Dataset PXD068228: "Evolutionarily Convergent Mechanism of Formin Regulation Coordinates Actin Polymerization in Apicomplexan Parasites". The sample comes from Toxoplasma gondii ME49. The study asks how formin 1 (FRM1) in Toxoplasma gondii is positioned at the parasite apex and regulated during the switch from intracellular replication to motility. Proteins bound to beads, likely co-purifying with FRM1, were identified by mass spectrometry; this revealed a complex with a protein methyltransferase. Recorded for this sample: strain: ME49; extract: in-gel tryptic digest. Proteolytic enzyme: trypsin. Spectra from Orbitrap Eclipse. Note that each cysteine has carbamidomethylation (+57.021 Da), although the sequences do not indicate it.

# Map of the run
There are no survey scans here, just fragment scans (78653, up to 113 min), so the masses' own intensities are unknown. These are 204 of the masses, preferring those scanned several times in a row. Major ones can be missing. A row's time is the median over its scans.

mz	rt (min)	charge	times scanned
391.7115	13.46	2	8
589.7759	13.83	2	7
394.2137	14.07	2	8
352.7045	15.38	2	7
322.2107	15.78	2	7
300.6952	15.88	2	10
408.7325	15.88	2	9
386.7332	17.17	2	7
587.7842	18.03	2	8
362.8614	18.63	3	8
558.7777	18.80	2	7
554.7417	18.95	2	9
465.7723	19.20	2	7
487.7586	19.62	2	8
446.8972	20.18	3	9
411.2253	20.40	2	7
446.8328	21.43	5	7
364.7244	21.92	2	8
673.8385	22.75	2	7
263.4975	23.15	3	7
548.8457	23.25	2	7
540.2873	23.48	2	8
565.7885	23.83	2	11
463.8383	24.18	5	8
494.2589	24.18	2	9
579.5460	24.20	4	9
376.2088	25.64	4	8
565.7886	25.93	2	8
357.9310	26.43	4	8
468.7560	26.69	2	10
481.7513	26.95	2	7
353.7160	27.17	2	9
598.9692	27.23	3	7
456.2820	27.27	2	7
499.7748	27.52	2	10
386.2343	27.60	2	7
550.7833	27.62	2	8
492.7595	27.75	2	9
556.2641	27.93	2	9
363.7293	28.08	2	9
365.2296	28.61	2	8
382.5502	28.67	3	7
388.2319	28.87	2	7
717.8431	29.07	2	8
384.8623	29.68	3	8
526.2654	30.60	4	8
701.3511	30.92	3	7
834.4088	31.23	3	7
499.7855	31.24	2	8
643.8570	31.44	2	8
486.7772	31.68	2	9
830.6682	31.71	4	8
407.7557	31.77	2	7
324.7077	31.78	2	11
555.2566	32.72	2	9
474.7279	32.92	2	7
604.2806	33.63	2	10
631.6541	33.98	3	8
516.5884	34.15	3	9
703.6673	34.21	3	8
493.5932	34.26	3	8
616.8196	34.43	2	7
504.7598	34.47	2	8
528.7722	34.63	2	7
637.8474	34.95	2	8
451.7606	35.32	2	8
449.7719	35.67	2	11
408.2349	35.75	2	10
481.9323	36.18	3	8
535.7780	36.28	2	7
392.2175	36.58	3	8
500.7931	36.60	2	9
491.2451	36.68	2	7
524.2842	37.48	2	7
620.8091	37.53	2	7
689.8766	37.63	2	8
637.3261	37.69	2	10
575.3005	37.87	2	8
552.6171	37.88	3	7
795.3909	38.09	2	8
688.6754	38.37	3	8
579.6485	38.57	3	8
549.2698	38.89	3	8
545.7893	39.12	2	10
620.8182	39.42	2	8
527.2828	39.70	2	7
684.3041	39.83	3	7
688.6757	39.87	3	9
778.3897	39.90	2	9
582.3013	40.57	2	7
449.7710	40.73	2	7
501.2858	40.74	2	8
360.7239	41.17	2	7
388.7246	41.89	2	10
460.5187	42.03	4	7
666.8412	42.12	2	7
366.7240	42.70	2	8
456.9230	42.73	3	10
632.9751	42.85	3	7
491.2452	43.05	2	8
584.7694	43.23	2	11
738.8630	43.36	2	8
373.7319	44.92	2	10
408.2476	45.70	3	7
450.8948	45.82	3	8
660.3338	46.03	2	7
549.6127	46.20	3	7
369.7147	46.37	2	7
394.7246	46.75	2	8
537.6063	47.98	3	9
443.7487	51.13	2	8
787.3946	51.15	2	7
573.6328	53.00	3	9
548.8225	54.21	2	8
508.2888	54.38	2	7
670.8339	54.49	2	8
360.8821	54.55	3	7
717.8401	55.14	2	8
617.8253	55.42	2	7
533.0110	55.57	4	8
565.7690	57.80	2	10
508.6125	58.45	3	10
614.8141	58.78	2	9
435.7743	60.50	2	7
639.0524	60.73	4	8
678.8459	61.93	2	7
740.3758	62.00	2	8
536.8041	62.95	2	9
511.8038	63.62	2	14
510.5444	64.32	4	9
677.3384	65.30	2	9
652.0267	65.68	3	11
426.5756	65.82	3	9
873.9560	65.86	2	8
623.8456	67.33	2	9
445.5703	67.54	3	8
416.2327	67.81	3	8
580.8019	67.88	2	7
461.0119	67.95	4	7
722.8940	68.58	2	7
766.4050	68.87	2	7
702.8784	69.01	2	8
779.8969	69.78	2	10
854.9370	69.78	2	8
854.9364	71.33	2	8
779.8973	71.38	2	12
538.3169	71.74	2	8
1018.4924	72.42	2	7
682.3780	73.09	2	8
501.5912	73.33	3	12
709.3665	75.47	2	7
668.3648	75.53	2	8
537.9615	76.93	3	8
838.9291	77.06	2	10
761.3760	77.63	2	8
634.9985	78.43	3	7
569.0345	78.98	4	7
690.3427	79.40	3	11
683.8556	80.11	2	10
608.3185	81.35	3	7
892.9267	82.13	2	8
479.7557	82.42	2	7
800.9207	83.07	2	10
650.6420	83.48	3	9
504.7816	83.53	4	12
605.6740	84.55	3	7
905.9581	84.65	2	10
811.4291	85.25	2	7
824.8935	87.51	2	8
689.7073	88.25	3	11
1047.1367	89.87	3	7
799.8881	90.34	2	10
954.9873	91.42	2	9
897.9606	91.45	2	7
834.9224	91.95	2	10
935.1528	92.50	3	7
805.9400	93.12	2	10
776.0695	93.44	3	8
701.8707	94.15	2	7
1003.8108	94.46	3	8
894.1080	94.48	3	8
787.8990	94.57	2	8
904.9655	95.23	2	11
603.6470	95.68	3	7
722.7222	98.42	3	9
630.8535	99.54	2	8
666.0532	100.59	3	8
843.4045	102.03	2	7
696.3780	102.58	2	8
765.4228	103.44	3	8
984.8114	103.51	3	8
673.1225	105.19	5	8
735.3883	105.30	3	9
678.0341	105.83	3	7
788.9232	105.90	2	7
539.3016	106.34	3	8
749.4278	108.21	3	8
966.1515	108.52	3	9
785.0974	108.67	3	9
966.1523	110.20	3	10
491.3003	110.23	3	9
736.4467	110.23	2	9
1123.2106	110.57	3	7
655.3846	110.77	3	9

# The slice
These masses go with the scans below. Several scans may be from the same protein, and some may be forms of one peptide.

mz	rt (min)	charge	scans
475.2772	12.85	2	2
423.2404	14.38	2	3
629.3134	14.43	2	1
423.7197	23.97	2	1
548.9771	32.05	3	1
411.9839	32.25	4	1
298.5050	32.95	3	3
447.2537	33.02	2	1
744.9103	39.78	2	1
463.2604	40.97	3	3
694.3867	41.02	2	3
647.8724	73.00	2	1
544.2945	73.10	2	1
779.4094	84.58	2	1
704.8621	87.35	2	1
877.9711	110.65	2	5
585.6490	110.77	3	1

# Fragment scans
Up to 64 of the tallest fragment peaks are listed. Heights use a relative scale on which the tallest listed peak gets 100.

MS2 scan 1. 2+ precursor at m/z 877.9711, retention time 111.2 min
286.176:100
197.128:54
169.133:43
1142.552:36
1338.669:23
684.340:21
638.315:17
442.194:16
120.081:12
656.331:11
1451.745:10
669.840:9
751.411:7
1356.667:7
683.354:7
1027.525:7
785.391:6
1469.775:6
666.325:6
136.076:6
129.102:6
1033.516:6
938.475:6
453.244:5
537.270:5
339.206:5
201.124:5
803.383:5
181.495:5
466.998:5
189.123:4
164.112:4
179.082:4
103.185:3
Fragment matches: {"120.081": "F immonium", "169.133": "int(PV-CO)", "189.123": "y2", "197.128": "int(PV)", "286.176": "y3", "339.206": "b4", "442.194": "int(PSAAD)", "453.244": "b5", "537.270": "b6-NH3", "683.354": "b7-H2O", "684.340": "b7-NH3", "938.475": "b10-H2O", "1027.525": "b11", "1142.552": "b12", "1338.669": "b14-H2O", "1356.667": "b14", "1451.745": "b15-H2O", "1469.775": "b15"}
Likeliest peptide: GPLANTFPSAADITLPVA (confidence 90%)
Protein: Ribosomal protein RPL10 (RPL10, A0A125YSQ4)

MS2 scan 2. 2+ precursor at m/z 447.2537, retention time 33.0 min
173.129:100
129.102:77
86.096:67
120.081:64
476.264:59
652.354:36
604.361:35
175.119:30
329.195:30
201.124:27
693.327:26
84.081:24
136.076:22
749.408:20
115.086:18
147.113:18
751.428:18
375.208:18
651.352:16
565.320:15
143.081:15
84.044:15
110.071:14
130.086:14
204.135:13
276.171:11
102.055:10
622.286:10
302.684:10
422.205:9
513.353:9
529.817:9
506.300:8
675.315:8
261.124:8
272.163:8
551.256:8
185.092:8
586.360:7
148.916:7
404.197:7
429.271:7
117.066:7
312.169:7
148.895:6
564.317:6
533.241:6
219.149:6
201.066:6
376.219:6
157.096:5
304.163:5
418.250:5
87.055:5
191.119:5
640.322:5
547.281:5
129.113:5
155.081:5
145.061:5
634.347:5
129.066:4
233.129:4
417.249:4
Fragment matches: {"84.081": "K-NH3 immonium", "115.086": "a2", "120.081": "F immonium", "129.113": "R immonium", "143.081": "b2", "175.119": "y1", "302.684": "y5^2", "312.169": "y3-NH3", "329.195": "y3", "376.219": "y6^2", "418.250": "b4", "476.264": "y4", "565.320": "b5", "604.361": "y5", "751.428": "y6"}
Likeliest peptide: AAFKFPGR (confidence 99%)
Protein: Ribosomal protein RPL10 (RPL10, A0A125YSQ4)

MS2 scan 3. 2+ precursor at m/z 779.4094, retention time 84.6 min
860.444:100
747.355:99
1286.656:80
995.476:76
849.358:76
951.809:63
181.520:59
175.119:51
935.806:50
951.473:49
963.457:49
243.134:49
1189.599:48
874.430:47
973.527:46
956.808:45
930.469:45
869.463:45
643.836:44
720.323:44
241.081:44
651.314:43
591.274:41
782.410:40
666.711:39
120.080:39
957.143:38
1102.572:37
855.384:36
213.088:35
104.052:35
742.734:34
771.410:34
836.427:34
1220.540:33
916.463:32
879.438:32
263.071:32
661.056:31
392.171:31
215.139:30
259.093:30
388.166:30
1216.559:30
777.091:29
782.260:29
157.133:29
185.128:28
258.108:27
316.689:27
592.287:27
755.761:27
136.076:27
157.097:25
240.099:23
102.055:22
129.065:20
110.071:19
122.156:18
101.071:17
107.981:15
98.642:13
Fragment matches: {"101.071": "Q immonium", "102.055": "E immonium", "157.133": "a2", "175.119": "y1", "185.128": "b2", "388.166": "int(QVC)", "392.171": "y3", "643.836": "y11^2", "747.355": "y6", "860.444": "y7", "973.527": "y8", "1102.572": "y9", "1189.599": "y10", "1286.656": "y11"}
Likeliest peptide: ALSPSELLQQVCGR (confidence 99%)
Protein: Fms-interacting protein (TGME49_229750, S8GB77)

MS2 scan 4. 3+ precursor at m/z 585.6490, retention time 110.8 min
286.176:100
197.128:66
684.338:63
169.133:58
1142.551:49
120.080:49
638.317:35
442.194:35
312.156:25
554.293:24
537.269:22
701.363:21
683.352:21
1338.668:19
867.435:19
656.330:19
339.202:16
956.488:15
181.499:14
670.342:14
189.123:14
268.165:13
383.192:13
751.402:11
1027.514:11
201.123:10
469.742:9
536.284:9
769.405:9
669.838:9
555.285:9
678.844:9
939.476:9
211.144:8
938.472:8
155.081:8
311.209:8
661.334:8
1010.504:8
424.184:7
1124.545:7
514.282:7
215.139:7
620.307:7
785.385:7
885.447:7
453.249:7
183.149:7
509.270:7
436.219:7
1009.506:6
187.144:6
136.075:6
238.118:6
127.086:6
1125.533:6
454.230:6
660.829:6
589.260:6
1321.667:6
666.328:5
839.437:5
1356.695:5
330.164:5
Same neutral mass as scan 1, at another charge and at about the same time. The peaks in common include scan 1's b4, b5, b11, b12, b14, y2 and y3.
Fragment matches: {"120.080": "F immonium", "127.086": "a2", "155.081": "b2", "169.133": "int(PV-CO)", "183.149": "int(PL-CO)", "187.144": "int(IT-CO)", "189.123": "y2", "197.128": "int(PV)", "211.144": "int(PL)", "215.139": "int(IT)", "268.165": "b3", "286.176": "y3", "311.209": "a4", "312.156": "int(DIT-H2O)", "330.164": "int(DIT)", "339.202": "b4", "436.219": "b5-NH3", "442.194": "int(PSAAD)", "453.249": "b5", "536.284": "b6-H2O", "537.269": "b6-NH3", "554.293": "b6", "683.352": "b7-H2O", "684.338": "b7-NH3", "701.363": "b7", "867.435": "b9-H2O", "885.447": "b9", "938.472": "b10-H2O", "939.476": "b10-H2O iso1", "956.488": "b10", "1009.506": "b11-H2O", "1010.504": "b11-NH3", "1027.514": "b11", "1124.545": "b12-H2O", "1125.533": "b12-NH3", "1142.551": "b12", "1338.668": "b14-H2O", "1356.695": "b14"}
Likeliest peptide: GPLANTFPSAADITLPVA (confidence 99%)
Protein: Ribosomal protein RPL10 (RPL10, A0A125YSQ4)

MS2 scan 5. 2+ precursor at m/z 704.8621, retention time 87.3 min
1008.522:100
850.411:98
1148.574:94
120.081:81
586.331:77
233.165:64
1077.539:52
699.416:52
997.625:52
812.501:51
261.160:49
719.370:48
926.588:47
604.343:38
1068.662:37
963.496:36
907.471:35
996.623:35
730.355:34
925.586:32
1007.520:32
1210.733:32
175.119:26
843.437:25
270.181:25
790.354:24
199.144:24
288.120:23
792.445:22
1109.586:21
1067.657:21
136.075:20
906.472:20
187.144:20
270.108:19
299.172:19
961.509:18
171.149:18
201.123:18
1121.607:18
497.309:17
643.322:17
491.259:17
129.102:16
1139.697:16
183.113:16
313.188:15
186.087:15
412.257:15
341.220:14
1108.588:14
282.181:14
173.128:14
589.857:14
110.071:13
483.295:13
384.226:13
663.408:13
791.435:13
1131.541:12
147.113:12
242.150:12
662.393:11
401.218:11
Fragment matches: {"120.081": "F immonium", "175.119": "y1", "233.165": "a2", "261.160": "b2", "299.172": "int(LAN)", "412.257": "int(LANL)", "491.259": "y4", "586.331": "y5-H2O", "604.343": "y5", "719.370": "y6", "850.411": "y7", "963.496": "y8", "1077.539": "y9", "1131.541": "y10-NH3", "1148.574": "y10"}
Likeliest peptide: FLANLMDLTTNR (confidence 90%)
Protein: PUL domain-containing protein (TGME49_288210, S8G7Y3)

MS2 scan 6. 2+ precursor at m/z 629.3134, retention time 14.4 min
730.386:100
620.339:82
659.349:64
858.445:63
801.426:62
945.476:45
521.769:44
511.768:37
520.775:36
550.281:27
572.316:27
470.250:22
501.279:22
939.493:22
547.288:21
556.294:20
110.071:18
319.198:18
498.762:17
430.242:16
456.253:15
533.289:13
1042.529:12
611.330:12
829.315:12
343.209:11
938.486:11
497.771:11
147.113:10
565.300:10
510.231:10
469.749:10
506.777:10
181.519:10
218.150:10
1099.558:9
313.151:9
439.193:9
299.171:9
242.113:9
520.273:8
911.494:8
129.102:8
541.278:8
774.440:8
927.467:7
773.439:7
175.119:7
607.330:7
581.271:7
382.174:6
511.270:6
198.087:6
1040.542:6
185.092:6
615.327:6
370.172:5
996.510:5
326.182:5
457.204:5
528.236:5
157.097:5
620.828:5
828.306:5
Fragment matches: {"157.097": "int(PS-CO)", "175.119": "y1", "185.092": "int(PS)", "198.087": "b3-H2O", "242.113": "int(SGP)", "313.151": "b4", "326.182": "y3-NH3", "343.209": "y3", "382.174": "b5-H2O", "430.242": "y4", "439.193": "b6-H2O", "457.204": "b6", "501.279": "y5", "510.231": "b7-H2O", "521.769": "y12^2", "541.278": "y13-H2O^2", "550.281": "y13^2", "572.316": "y6", "581.271": "b8-H2O", "659.349": "y7", "730.386": "y8", "801.426": "y9", "858.445": "y10", "927.467": "y11-H2O", "945.476": "y11", "1042.529": "y12", "1099.558": "y13"}
Likeliest peptide: ASGPSGAASAASPAR (confidence 99%)
Protein: Fms-interacting protein (TGME49_229750, S8GB77)

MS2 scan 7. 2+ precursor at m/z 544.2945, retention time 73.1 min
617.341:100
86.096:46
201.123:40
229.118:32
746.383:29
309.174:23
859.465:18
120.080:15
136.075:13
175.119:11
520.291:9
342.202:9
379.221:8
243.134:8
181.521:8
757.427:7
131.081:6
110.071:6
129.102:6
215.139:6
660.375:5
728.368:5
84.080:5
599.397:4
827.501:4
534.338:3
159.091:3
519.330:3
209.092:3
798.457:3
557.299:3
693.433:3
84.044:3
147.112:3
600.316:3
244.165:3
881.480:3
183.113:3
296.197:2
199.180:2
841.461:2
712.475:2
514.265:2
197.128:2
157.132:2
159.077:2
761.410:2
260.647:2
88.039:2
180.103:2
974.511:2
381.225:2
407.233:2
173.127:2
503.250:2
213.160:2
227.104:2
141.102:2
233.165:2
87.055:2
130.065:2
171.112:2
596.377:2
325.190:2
Fragment matches: {"84.044": "E-H2O immonium", "86.096": "L/I immonium", "88.039": "a1", "120.080": "F immonium", "175.119": "y1", "201.123": "a2", "209.092": "int(EP-H2O)", "215.139": "int(IE-CO)", "227.104": "int(EP)", "229.118": "b2", "243.134": "int(IE)", "260.647": "y4^2", "309.174": "y5^2", "342.202": "b3", "520.291": "y4", "600.316": "y5-NH3", "617.341": "y5", "728.368": "y6-H2O", "746.383": "y6", "841.461": "y7-H2O", "859.465": "y7"}
Likeliest peptide: DLIEPPFTR (confidence 98%)
Protein: Fms-interacting protein (TGME49_229750, S8GB77)

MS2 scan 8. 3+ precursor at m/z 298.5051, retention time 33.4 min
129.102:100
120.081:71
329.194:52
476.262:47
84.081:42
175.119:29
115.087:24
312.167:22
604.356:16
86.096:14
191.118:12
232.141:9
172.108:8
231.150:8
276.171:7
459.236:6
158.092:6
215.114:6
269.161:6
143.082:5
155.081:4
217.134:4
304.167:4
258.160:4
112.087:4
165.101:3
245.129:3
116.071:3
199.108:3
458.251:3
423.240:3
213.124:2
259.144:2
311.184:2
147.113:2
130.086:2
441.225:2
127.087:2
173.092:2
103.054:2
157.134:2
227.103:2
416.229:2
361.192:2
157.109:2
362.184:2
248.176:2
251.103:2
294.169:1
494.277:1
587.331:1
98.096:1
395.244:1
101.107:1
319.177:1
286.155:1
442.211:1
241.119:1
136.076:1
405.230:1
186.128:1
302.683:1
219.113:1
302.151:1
The same neutral mass as scan 2, at another charge and at about the same time. The peaks in common include that scan's b2, y1, y3, y4, y5 and y5^2.
Fragment matches: {"84.081": "K-NH3 immonium", "101.107": "K immonium", "112.087": "R-NH3 immonium", "115.087": "a2", "120.081": "F immonium", "127.087": "int(PG-CO)", "143.082": "b2", "155.081": "int(PG)", "157.109": "y1-H2O", "158.092": "y1-NH3", "165.101": "y3^2", "175.119": "y1", "191.118": "int(AF-CO)", "215.114": "y2-NH3", "217.134": "int(FP-CO)", "219.113": "int(AF)", "232.141": "y2", "245.129": "int(FP)", "248.176": "int(FK-CO)", "276.171": "int(FK)", "294.169": "y5-NH3^2", "302.151": "int(FPG)", "302.683": "y5^2", "311.184": "y3-H2O", "312.167": "y3-NH3", "329.194": "y3", "423.240": "int(FKF)", "458.251": "y4-H2O", "459.236": "y4-NH3", "476.262": "y4", "494.277": "int(AFKF)", "587.331": "y5-NH3", "604.356": "y5"}
Likeliest peptide: AAFKFPGR (confidence 99%)
Protein: Ribosomal protein RPL10 (RPL10, A0A125YSQ4)

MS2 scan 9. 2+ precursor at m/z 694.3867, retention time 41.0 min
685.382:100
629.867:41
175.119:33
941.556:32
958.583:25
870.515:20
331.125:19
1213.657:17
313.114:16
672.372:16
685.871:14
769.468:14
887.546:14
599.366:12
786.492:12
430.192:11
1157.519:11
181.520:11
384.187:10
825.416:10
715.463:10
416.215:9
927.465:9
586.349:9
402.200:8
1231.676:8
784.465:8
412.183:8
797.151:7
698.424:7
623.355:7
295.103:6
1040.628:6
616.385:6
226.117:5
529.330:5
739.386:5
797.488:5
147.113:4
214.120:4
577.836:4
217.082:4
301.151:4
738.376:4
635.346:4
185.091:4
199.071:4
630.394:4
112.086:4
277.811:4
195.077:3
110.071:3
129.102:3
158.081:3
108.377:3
Fragment matches: {"112.086": "R-NH3 immonium", "175.119": "y1", "199.071": "b2-H2O", "214.120": "int(NV)", "217.082": "b2", "301.151": "int(SNV)", "313.114": "b3-H2O", "331.125": "b3", "402.200": "a4", "412.183": "b4-H2O", "430.192": "b4", "529.330": "y10^2", "577.836": "y11-NH3^2", "586.349": "y11^2", "599.366": "y5-NH3", "616.385": "y5", "629.867": "y12^2", "685.382": "prec-H2O^2", "685.871": "prec-NH3^2", "698.424": "y6-NH3", "715.463": "y6", "769.468": "y7-NH3", "786.492": "y7", "870.515": "y8-NH3", "887.546": "y8", "941.556": "y9-NH3", "958.583": "y9", "1040.628": "y10-NH3", "1213.657": "b12"}
Likeliest peptide: ESNVATAVTALRR (confidence 99%)
Protein: Ribosomal protein RPL10 (RPL10, A0A125YSQ4)

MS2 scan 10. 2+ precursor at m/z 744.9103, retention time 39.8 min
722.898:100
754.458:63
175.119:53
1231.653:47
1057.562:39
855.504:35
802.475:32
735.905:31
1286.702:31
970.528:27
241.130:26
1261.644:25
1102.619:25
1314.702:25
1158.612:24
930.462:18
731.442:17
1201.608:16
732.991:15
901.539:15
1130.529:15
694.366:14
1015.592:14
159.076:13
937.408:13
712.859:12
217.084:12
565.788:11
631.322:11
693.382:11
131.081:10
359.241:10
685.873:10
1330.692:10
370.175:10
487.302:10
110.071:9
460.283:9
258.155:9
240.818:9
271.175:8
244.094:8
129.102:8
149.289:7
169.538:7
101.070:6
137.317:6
Fragment matches: {"175.119": "y1", "241.130": "b2-NH3", "258.155": "b2", "271.175": "y2-NH3", "359.241": "y3", "370.175": "b3-NH3", "460.283": "y4", "565.788": "b11^2", "685.873": "y13-NH3^2", "731.442": "y7", "735.905": "prec-H2O^2", "802.475": "y8", "901.539": "y9", "930.462": "b9", "1015.592": "y10", "1102.619": "y11", "1201.608": "b12", "1231.653": "y12", "1286.702": "a13", "1314.702": "b13"}
Likeliest peptide: TRESNVATAVTALR (confidence 99%)
Protein: Ribosomal protein RPL10 (RPL10, A0A125YSQ4)

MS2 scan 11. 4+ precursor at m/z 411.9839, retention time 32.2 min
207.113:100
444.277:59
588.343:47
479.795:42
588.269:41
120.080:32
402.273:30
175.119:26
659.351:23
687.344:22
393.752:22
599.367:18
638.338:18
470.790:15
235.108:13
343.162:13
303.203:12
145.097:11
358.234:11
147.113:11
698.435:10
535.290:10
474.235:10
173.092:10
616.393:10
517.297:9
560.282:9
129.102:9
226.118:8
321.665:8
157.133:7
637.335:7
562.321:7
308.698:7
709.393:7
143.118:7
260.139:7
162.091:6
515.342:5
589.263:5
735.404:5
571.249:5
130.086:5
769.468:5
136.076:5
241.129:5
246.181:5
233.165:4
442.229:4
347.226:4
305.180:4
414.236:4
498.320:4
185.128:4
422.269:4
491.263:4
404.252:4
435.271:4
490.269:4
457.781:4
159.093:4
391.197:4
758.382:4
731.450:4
Compared with scan 10, the neutral mass is about 156.10 Da heavier. The peaks in common include scan 10's y1. Moved by the same mass: scan 10's y3 to 515.342 (y4 here), y4 to 616.393 (y5 here).
Fragment matches: {"175.119": "y1", "241.129": "b2-NH3", "308.698": "y5^2", "358.234": "y6^2", "393.752": "y7^2", "435.271": "y8-H2O^2", "444.277": "y8^2", "470.790": "y9-H2O^2", "474.235": "b4", "479.795": "y9^2", "498.320": "y4-NH3", "515.342": "y4", "560.282": "a5", "571.249": "b5-NH3", "588.269": "b5", "599.367": "y5-NH3", "616.393": "y5", "659.351": "a6", "687.344": "b6", "698.435": "y6-NH3", "758.382": "b7", "769.468": "y7-NH3"}
Likeliest peptide: TRESNVATAVTALRR (confidence 99%)
Protein: Ribosomal protein RPL10 (RPL10, A0A125YSQ4)
Probable second peptide in the scan: SFADVGVK, 2+, precursor 411.72. Ions: y1 147.113, b2 235.108, y2 246.181, y3 303.203, y4 402.273, y5 517.297, y7 735.404

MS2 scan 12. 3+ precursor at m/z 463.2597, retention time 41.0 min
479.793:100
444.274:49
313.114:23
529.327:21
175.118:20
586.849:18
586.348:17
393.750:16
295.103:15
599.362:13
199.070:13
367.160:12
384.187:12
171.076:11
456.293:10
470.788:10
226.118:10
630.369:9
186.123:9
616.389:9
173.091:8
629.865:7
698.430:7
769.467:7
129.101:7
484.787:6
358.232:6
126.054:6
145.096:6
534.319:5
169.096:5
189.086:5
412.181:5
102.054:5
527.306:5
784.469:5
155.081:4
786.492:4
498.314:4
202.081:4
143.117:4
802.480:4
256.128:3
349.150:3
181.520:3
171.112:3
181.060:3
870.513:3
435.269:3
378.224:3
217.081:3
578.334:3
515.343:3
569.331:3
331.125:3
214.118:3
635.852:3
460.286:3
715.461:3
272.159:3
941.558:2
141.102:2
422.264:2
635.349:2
The same neutral mass as scan 9, in a different charge state and at about the same time. Recurring here: that scan's b3, y1, y5, y6, y7, y10^2, y11^2 and y12^2.
Fragment matches: {"102.054": "a1", "143.117": "int(VA-CO)", "145.096": "int(AT-CO)", "155.081": "int(AT-H2O)", "171.112": "int(VA)", "173.091": "int(AT)", "175.118": "y1", "186.123": "int(NV-CO)", "189.086": "a2", "199.070": "b2-H2O", "202.081": "int(SN)", "214.118": "int(NV)", "217.081": "b2", "272.159": "int(VAT)", "313.114": "b3-H2O", "331.125": "b3", "358.232": "y6^2", "393.750": "y7^2", "412.181": "b4-H2O", "435.269": "y8-H2O^2", "444.274": "y8^2", "470.788": "y9-H2O^2", "479.793": "y9^2", "498.314": "y4-NH3", "515.343": "y4", "529.327": "y10^2", "586.348": "y11^2", "586.849": "y11^2 iso1", "599.362": "y5-NH3", "616.389": "y5", "629.865": "y12^2", "630.369": "y12^2 iso1", "698.430": "y6-NH3", "715.461": "y6", "769.467": "y7-NH3", "786.492": "y7", "870.513": "y8-NH3", "941.558": "y9-NH3"}
Likeliest peptide: ESNVATAVTALRR (confidence 99%)
Protein: Ribosomal protein RPL10 (RPL10, A0A125YSQ4)

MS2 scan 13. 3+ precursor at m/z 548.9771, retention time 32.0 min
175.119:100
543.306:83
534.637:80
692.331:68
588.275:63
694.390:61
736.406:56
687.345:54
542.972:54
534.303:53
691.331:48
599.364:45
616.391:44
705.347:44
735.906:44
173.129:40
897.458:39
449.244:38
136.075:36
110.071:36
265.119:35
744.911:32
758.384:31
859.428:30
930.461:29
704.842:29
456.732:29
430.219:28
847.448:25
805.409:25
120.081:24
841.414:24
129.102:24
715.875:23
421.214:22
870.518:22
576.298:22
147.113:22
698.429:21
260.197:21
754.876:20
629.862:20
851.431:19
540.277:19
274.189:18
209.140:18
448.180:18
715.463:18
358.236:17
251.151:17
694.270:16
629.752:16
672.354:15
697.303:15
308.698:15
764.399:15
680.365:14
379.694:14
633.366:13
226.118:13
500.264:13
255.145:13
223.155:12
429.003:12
The same neutral mass as scan 11, in a different charge state and at about the same time. Shared peaks include that scan's b5, b6, b7, y1, y5, y5^2 and y6^2.
Fragment matches: {"175.119": "y1", "308.698": "y5^2", "358.236": "y6^2", "379.694": "b7^2", "421.214": "b8-H2O^2", "430.219": "b8^2", "456.732": "b9-H2O^2", "542.972": "prec-H2O^3", "543.306": "prec-NH3^3", "588.275": "b5", "599.364": "y5-NH3", "616.391": "y5", "629.862": "y12^2", "687.345": "b6", "694.390": "y13^2", "698.429": "y6-NH3", "715.463": "y6", "735.906": "b14^2", "736.406": "b14^2 iso1", "758.384": "b7", "841.414": "b8-H2O", "859.428": "b8", "870.518": "y8-NH3", "930.461": "b9"}
Likeliest peptide: TRESNVATAVTALRR (confidence 99%)
Protein: Ribosomal protein RPL10 (RPL10, A0A125YSQ4)

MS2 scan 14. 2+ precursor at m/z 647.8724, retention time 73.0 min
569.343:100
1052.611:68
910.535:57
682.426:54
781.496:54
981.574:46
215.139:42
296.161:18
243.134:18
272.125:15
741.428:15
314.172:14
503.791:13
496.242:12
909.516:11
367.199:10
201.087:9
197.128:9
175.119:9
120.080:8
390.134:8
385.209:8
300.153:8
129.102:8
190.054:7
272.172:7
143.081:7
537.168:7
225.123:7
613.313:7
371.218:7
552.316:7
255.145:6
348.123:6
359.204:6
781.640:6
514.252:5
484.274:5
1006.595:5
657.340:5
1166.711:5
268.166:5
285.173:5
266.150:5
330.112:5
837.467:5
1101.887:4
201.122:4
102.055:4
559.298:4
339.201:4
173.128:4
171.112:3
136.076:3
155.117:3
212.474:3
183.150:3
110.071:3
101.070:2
Fragment matches: {"102.055": "a1", "143.081": "int(AA)", "173.128": "int(IS-CO)", "175.119": "y1", "201.087": "int(AE)", "201.122": "int(IS)", "215.139": "a2", "225.123": "b2-H2O", "243.134": "b2", "255.145": "y2-NH3", "272.125": "int(AAE)", "272.172": "y2", "296.161": "b3-H2O", "314.172": "b3", "359.204": "y3", "367.199": "b4-H2O", "385.209": "b4", "496.242": "b5-H2O", "514.252": "b5", "552.316": "y5-NH3", "569.343": "y5", "682.426": "y6", "781.496": "y7", "910.535": "y8", "981.574": "y9", "1052.611": "y10"}
Likeliest peptide: EIAAEVLPISPR (confidence 99%)
Protein: Fms-interacting protein (TGME49_229750, S8GB77)

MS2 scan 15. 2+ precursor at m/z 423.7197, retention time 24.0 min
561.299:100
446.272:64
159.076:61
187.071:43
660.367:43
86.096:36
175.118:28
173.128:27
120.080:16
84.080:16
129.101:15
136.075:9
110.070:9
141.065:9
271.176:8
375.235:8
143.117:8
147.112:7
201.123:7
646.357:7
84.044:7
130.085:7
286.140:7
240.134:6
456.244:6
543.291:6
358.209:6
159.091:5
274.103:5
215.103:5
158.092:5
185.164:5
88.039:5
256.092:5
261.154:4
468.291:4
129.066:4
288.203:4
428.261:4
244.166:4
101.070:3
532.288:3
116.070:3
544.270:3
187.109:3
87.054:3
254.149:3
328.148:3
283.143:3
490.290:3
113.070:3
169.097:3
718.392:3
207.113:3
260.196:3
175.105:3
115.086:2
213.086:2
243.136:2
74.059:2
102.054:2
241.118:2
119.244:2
Fragment matches: {"86.096": "L/I immonium", "88.039": "a1", "158.092": "y1-NH3", "159.076": "a2", "173.128": "int(SL-CO)", "175.118": "y1", "187.071": "b2", "187.109": "int(VD-CO)", "201.123": "int(SL)", "215.103": "int(VD)", "256.092": "int(DAS-H2O)", "271.176": "y2-NH3", "274.103": "int(DAS)", "286.140": "b3", "288.203": "y2", "358.209": "y3-NH3", "375.235": "y3", "428.261": "y4-H2O", "446.272": "y4", "543.291": "y5-H2O", "544.270": "y5-NH3", "561.299": "y5", "660.367": "y6"}
Likeliest peptide: DAVDASLR (confidence 99%)
Protein: Fms-interacting protein (TGME49_229750, S8GB77)

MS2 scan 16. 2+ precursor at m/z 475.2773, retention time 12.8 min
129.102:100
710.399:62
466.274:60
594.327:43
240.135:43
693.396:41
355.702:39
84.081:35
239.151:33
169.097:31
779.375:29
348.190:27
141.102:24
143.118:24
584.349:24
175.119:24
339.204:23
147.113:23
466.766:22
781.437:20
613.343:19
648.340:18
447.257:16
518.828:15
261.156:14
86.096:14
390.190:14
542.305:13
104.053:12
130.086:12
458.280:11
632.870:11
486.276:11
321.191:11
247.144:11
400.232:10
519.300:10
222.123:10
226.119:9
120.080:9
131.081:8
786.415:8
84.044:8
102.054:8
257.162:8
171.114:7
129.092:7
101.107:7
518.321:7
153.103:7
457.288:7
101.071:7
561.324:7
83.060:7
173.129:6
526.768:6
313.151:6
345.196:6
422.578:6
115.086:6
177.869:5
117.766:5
Fragment matches: {"84.044": "Q-NH3 immonium", "84.081": "K-NH3 immonium", "101.071": "a1", "101.107": "K immonium", "120.080": "F immonium", "129.102": "y1-H2O", "130.086": "y1-NH3", "147.113": "y1", "239.151": "b2-H2O", "240.135": "b2-NH3", "257.162": "b2", "261.156": "y2", "339.204": "b3-NH3", "348.190": "y3", "447.257": "y4", "466.274": "prec-H2O^2", "466.766": "prec-NH3^2", "486.276": "b4-NH3", "594.327": "y5", "693.396": "y6", "786.415": "b7-NH3"}
Likeliest peptide: QKVFVSNK (confidence 99%)
Protein: Ribosomal protein RPL10 (RPL10, A0A125YSQ4)

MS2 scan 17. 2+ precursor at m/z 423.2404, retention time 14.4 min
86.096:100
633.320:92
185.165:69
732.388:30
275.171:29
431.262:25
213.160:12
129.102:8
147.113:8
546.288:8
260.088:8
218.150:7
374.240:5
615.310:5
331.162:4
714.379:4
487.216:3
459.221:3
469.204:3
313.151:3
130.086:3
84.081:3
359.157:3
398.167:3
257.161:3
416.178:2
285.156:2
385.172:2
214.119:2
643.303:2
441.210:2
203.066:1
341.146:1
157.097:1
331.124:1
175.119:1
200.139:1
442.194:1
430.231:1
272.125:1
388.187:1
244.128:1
Fragment matches: {"84.081": "K-NH3 immonium", "86.096": "L/I immonium", "129.102": "y1-H2O", "130.086": "y1-NH3", "147.113": "y1", "157.097": "int(GV)", "185.165": "a2", "200.139": "y2-H2O", "203.066": "int(SD)", "213.160": "b2", "214.119": "int(GVG)", "218.150": "y2", "257.161": "y3-H2O", "260.088": "int(SDG)", "272.125": "int(DGV)", "275.171": "y3", "285.156": "int(GVGA)", "359.157": "int(VSDG)", "374.240": "y4", "431.262": "y5", "546.288": "y6", "615.310": "y7-H2O", "633.320": "y7", "714.379": "y8-H2O", "732.388": "y8"}
Likeliest peptide: IVSDGVGAK (confidence 99%)
Protein: Ribosomal protein RPL10 (RPL10, A0A125YSQ4)

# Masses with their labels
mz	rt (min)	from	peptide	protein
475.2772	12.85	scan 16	QKVFVSNK	RPL10
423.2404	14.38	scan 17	IVSDGVGAK	RPL10
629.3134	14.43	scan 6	ASGPSGAASAASPAR	Fms-interacting protein (S8GB77)
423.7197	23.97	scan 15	DAVDASLR	Fms-interacting protein (S8GB77)
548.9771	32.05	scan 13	TRESNVATAVTALRR	RPL10
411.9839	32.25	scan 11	TRESNVATAVTALRR	RPL10
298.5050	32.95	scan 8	AAFKFPGR	RPL10
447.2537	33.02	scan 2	AAFKFPGR	RPL10
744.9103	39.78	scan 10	TRESNVATAVTALR	RPL10
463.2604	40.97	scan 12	ESNVATAVTALRR	RPL10
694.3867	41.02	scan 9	ESNVATAVTALRR	RPL10
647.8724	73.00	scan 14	EIAAEVLPISPR	Fms-interacting protein (S8GB77)
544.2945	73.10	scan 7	DLIEPPFTR	Fms-interacting protein (S8GB77)
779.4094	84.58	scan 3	ALSPSELLQQVCGR	Fms-interacting protein (S8GB77)
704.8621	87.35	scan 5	FLANLMDLTTNR	PUL domain-containing protein (S8G7Y3)
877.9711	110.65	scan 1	GPLANTFPSAADITLPVA	RPL10
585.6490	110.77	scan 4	GPLANTFPSAADITLPVA	RPL10

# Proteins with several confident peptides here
- Scans 1, 2, 4, 8, 9, 10, 11, 12, 13, 16 and 17: 7 peptides of Ribosomal protein RPL10 (RPL10, A0A125YSQ4). These scans cover residues 140-170, 190-198 and 204-221 of its 221 residues.
- Scans 3, 6, 7, 14 and 15: 5 peptides of Fms-interacting protein (TGME49_229750, S8GB77). These scans cover residues 100-114, 126-137, 270-277, 311-319 and 372-385 of its 1364 residues.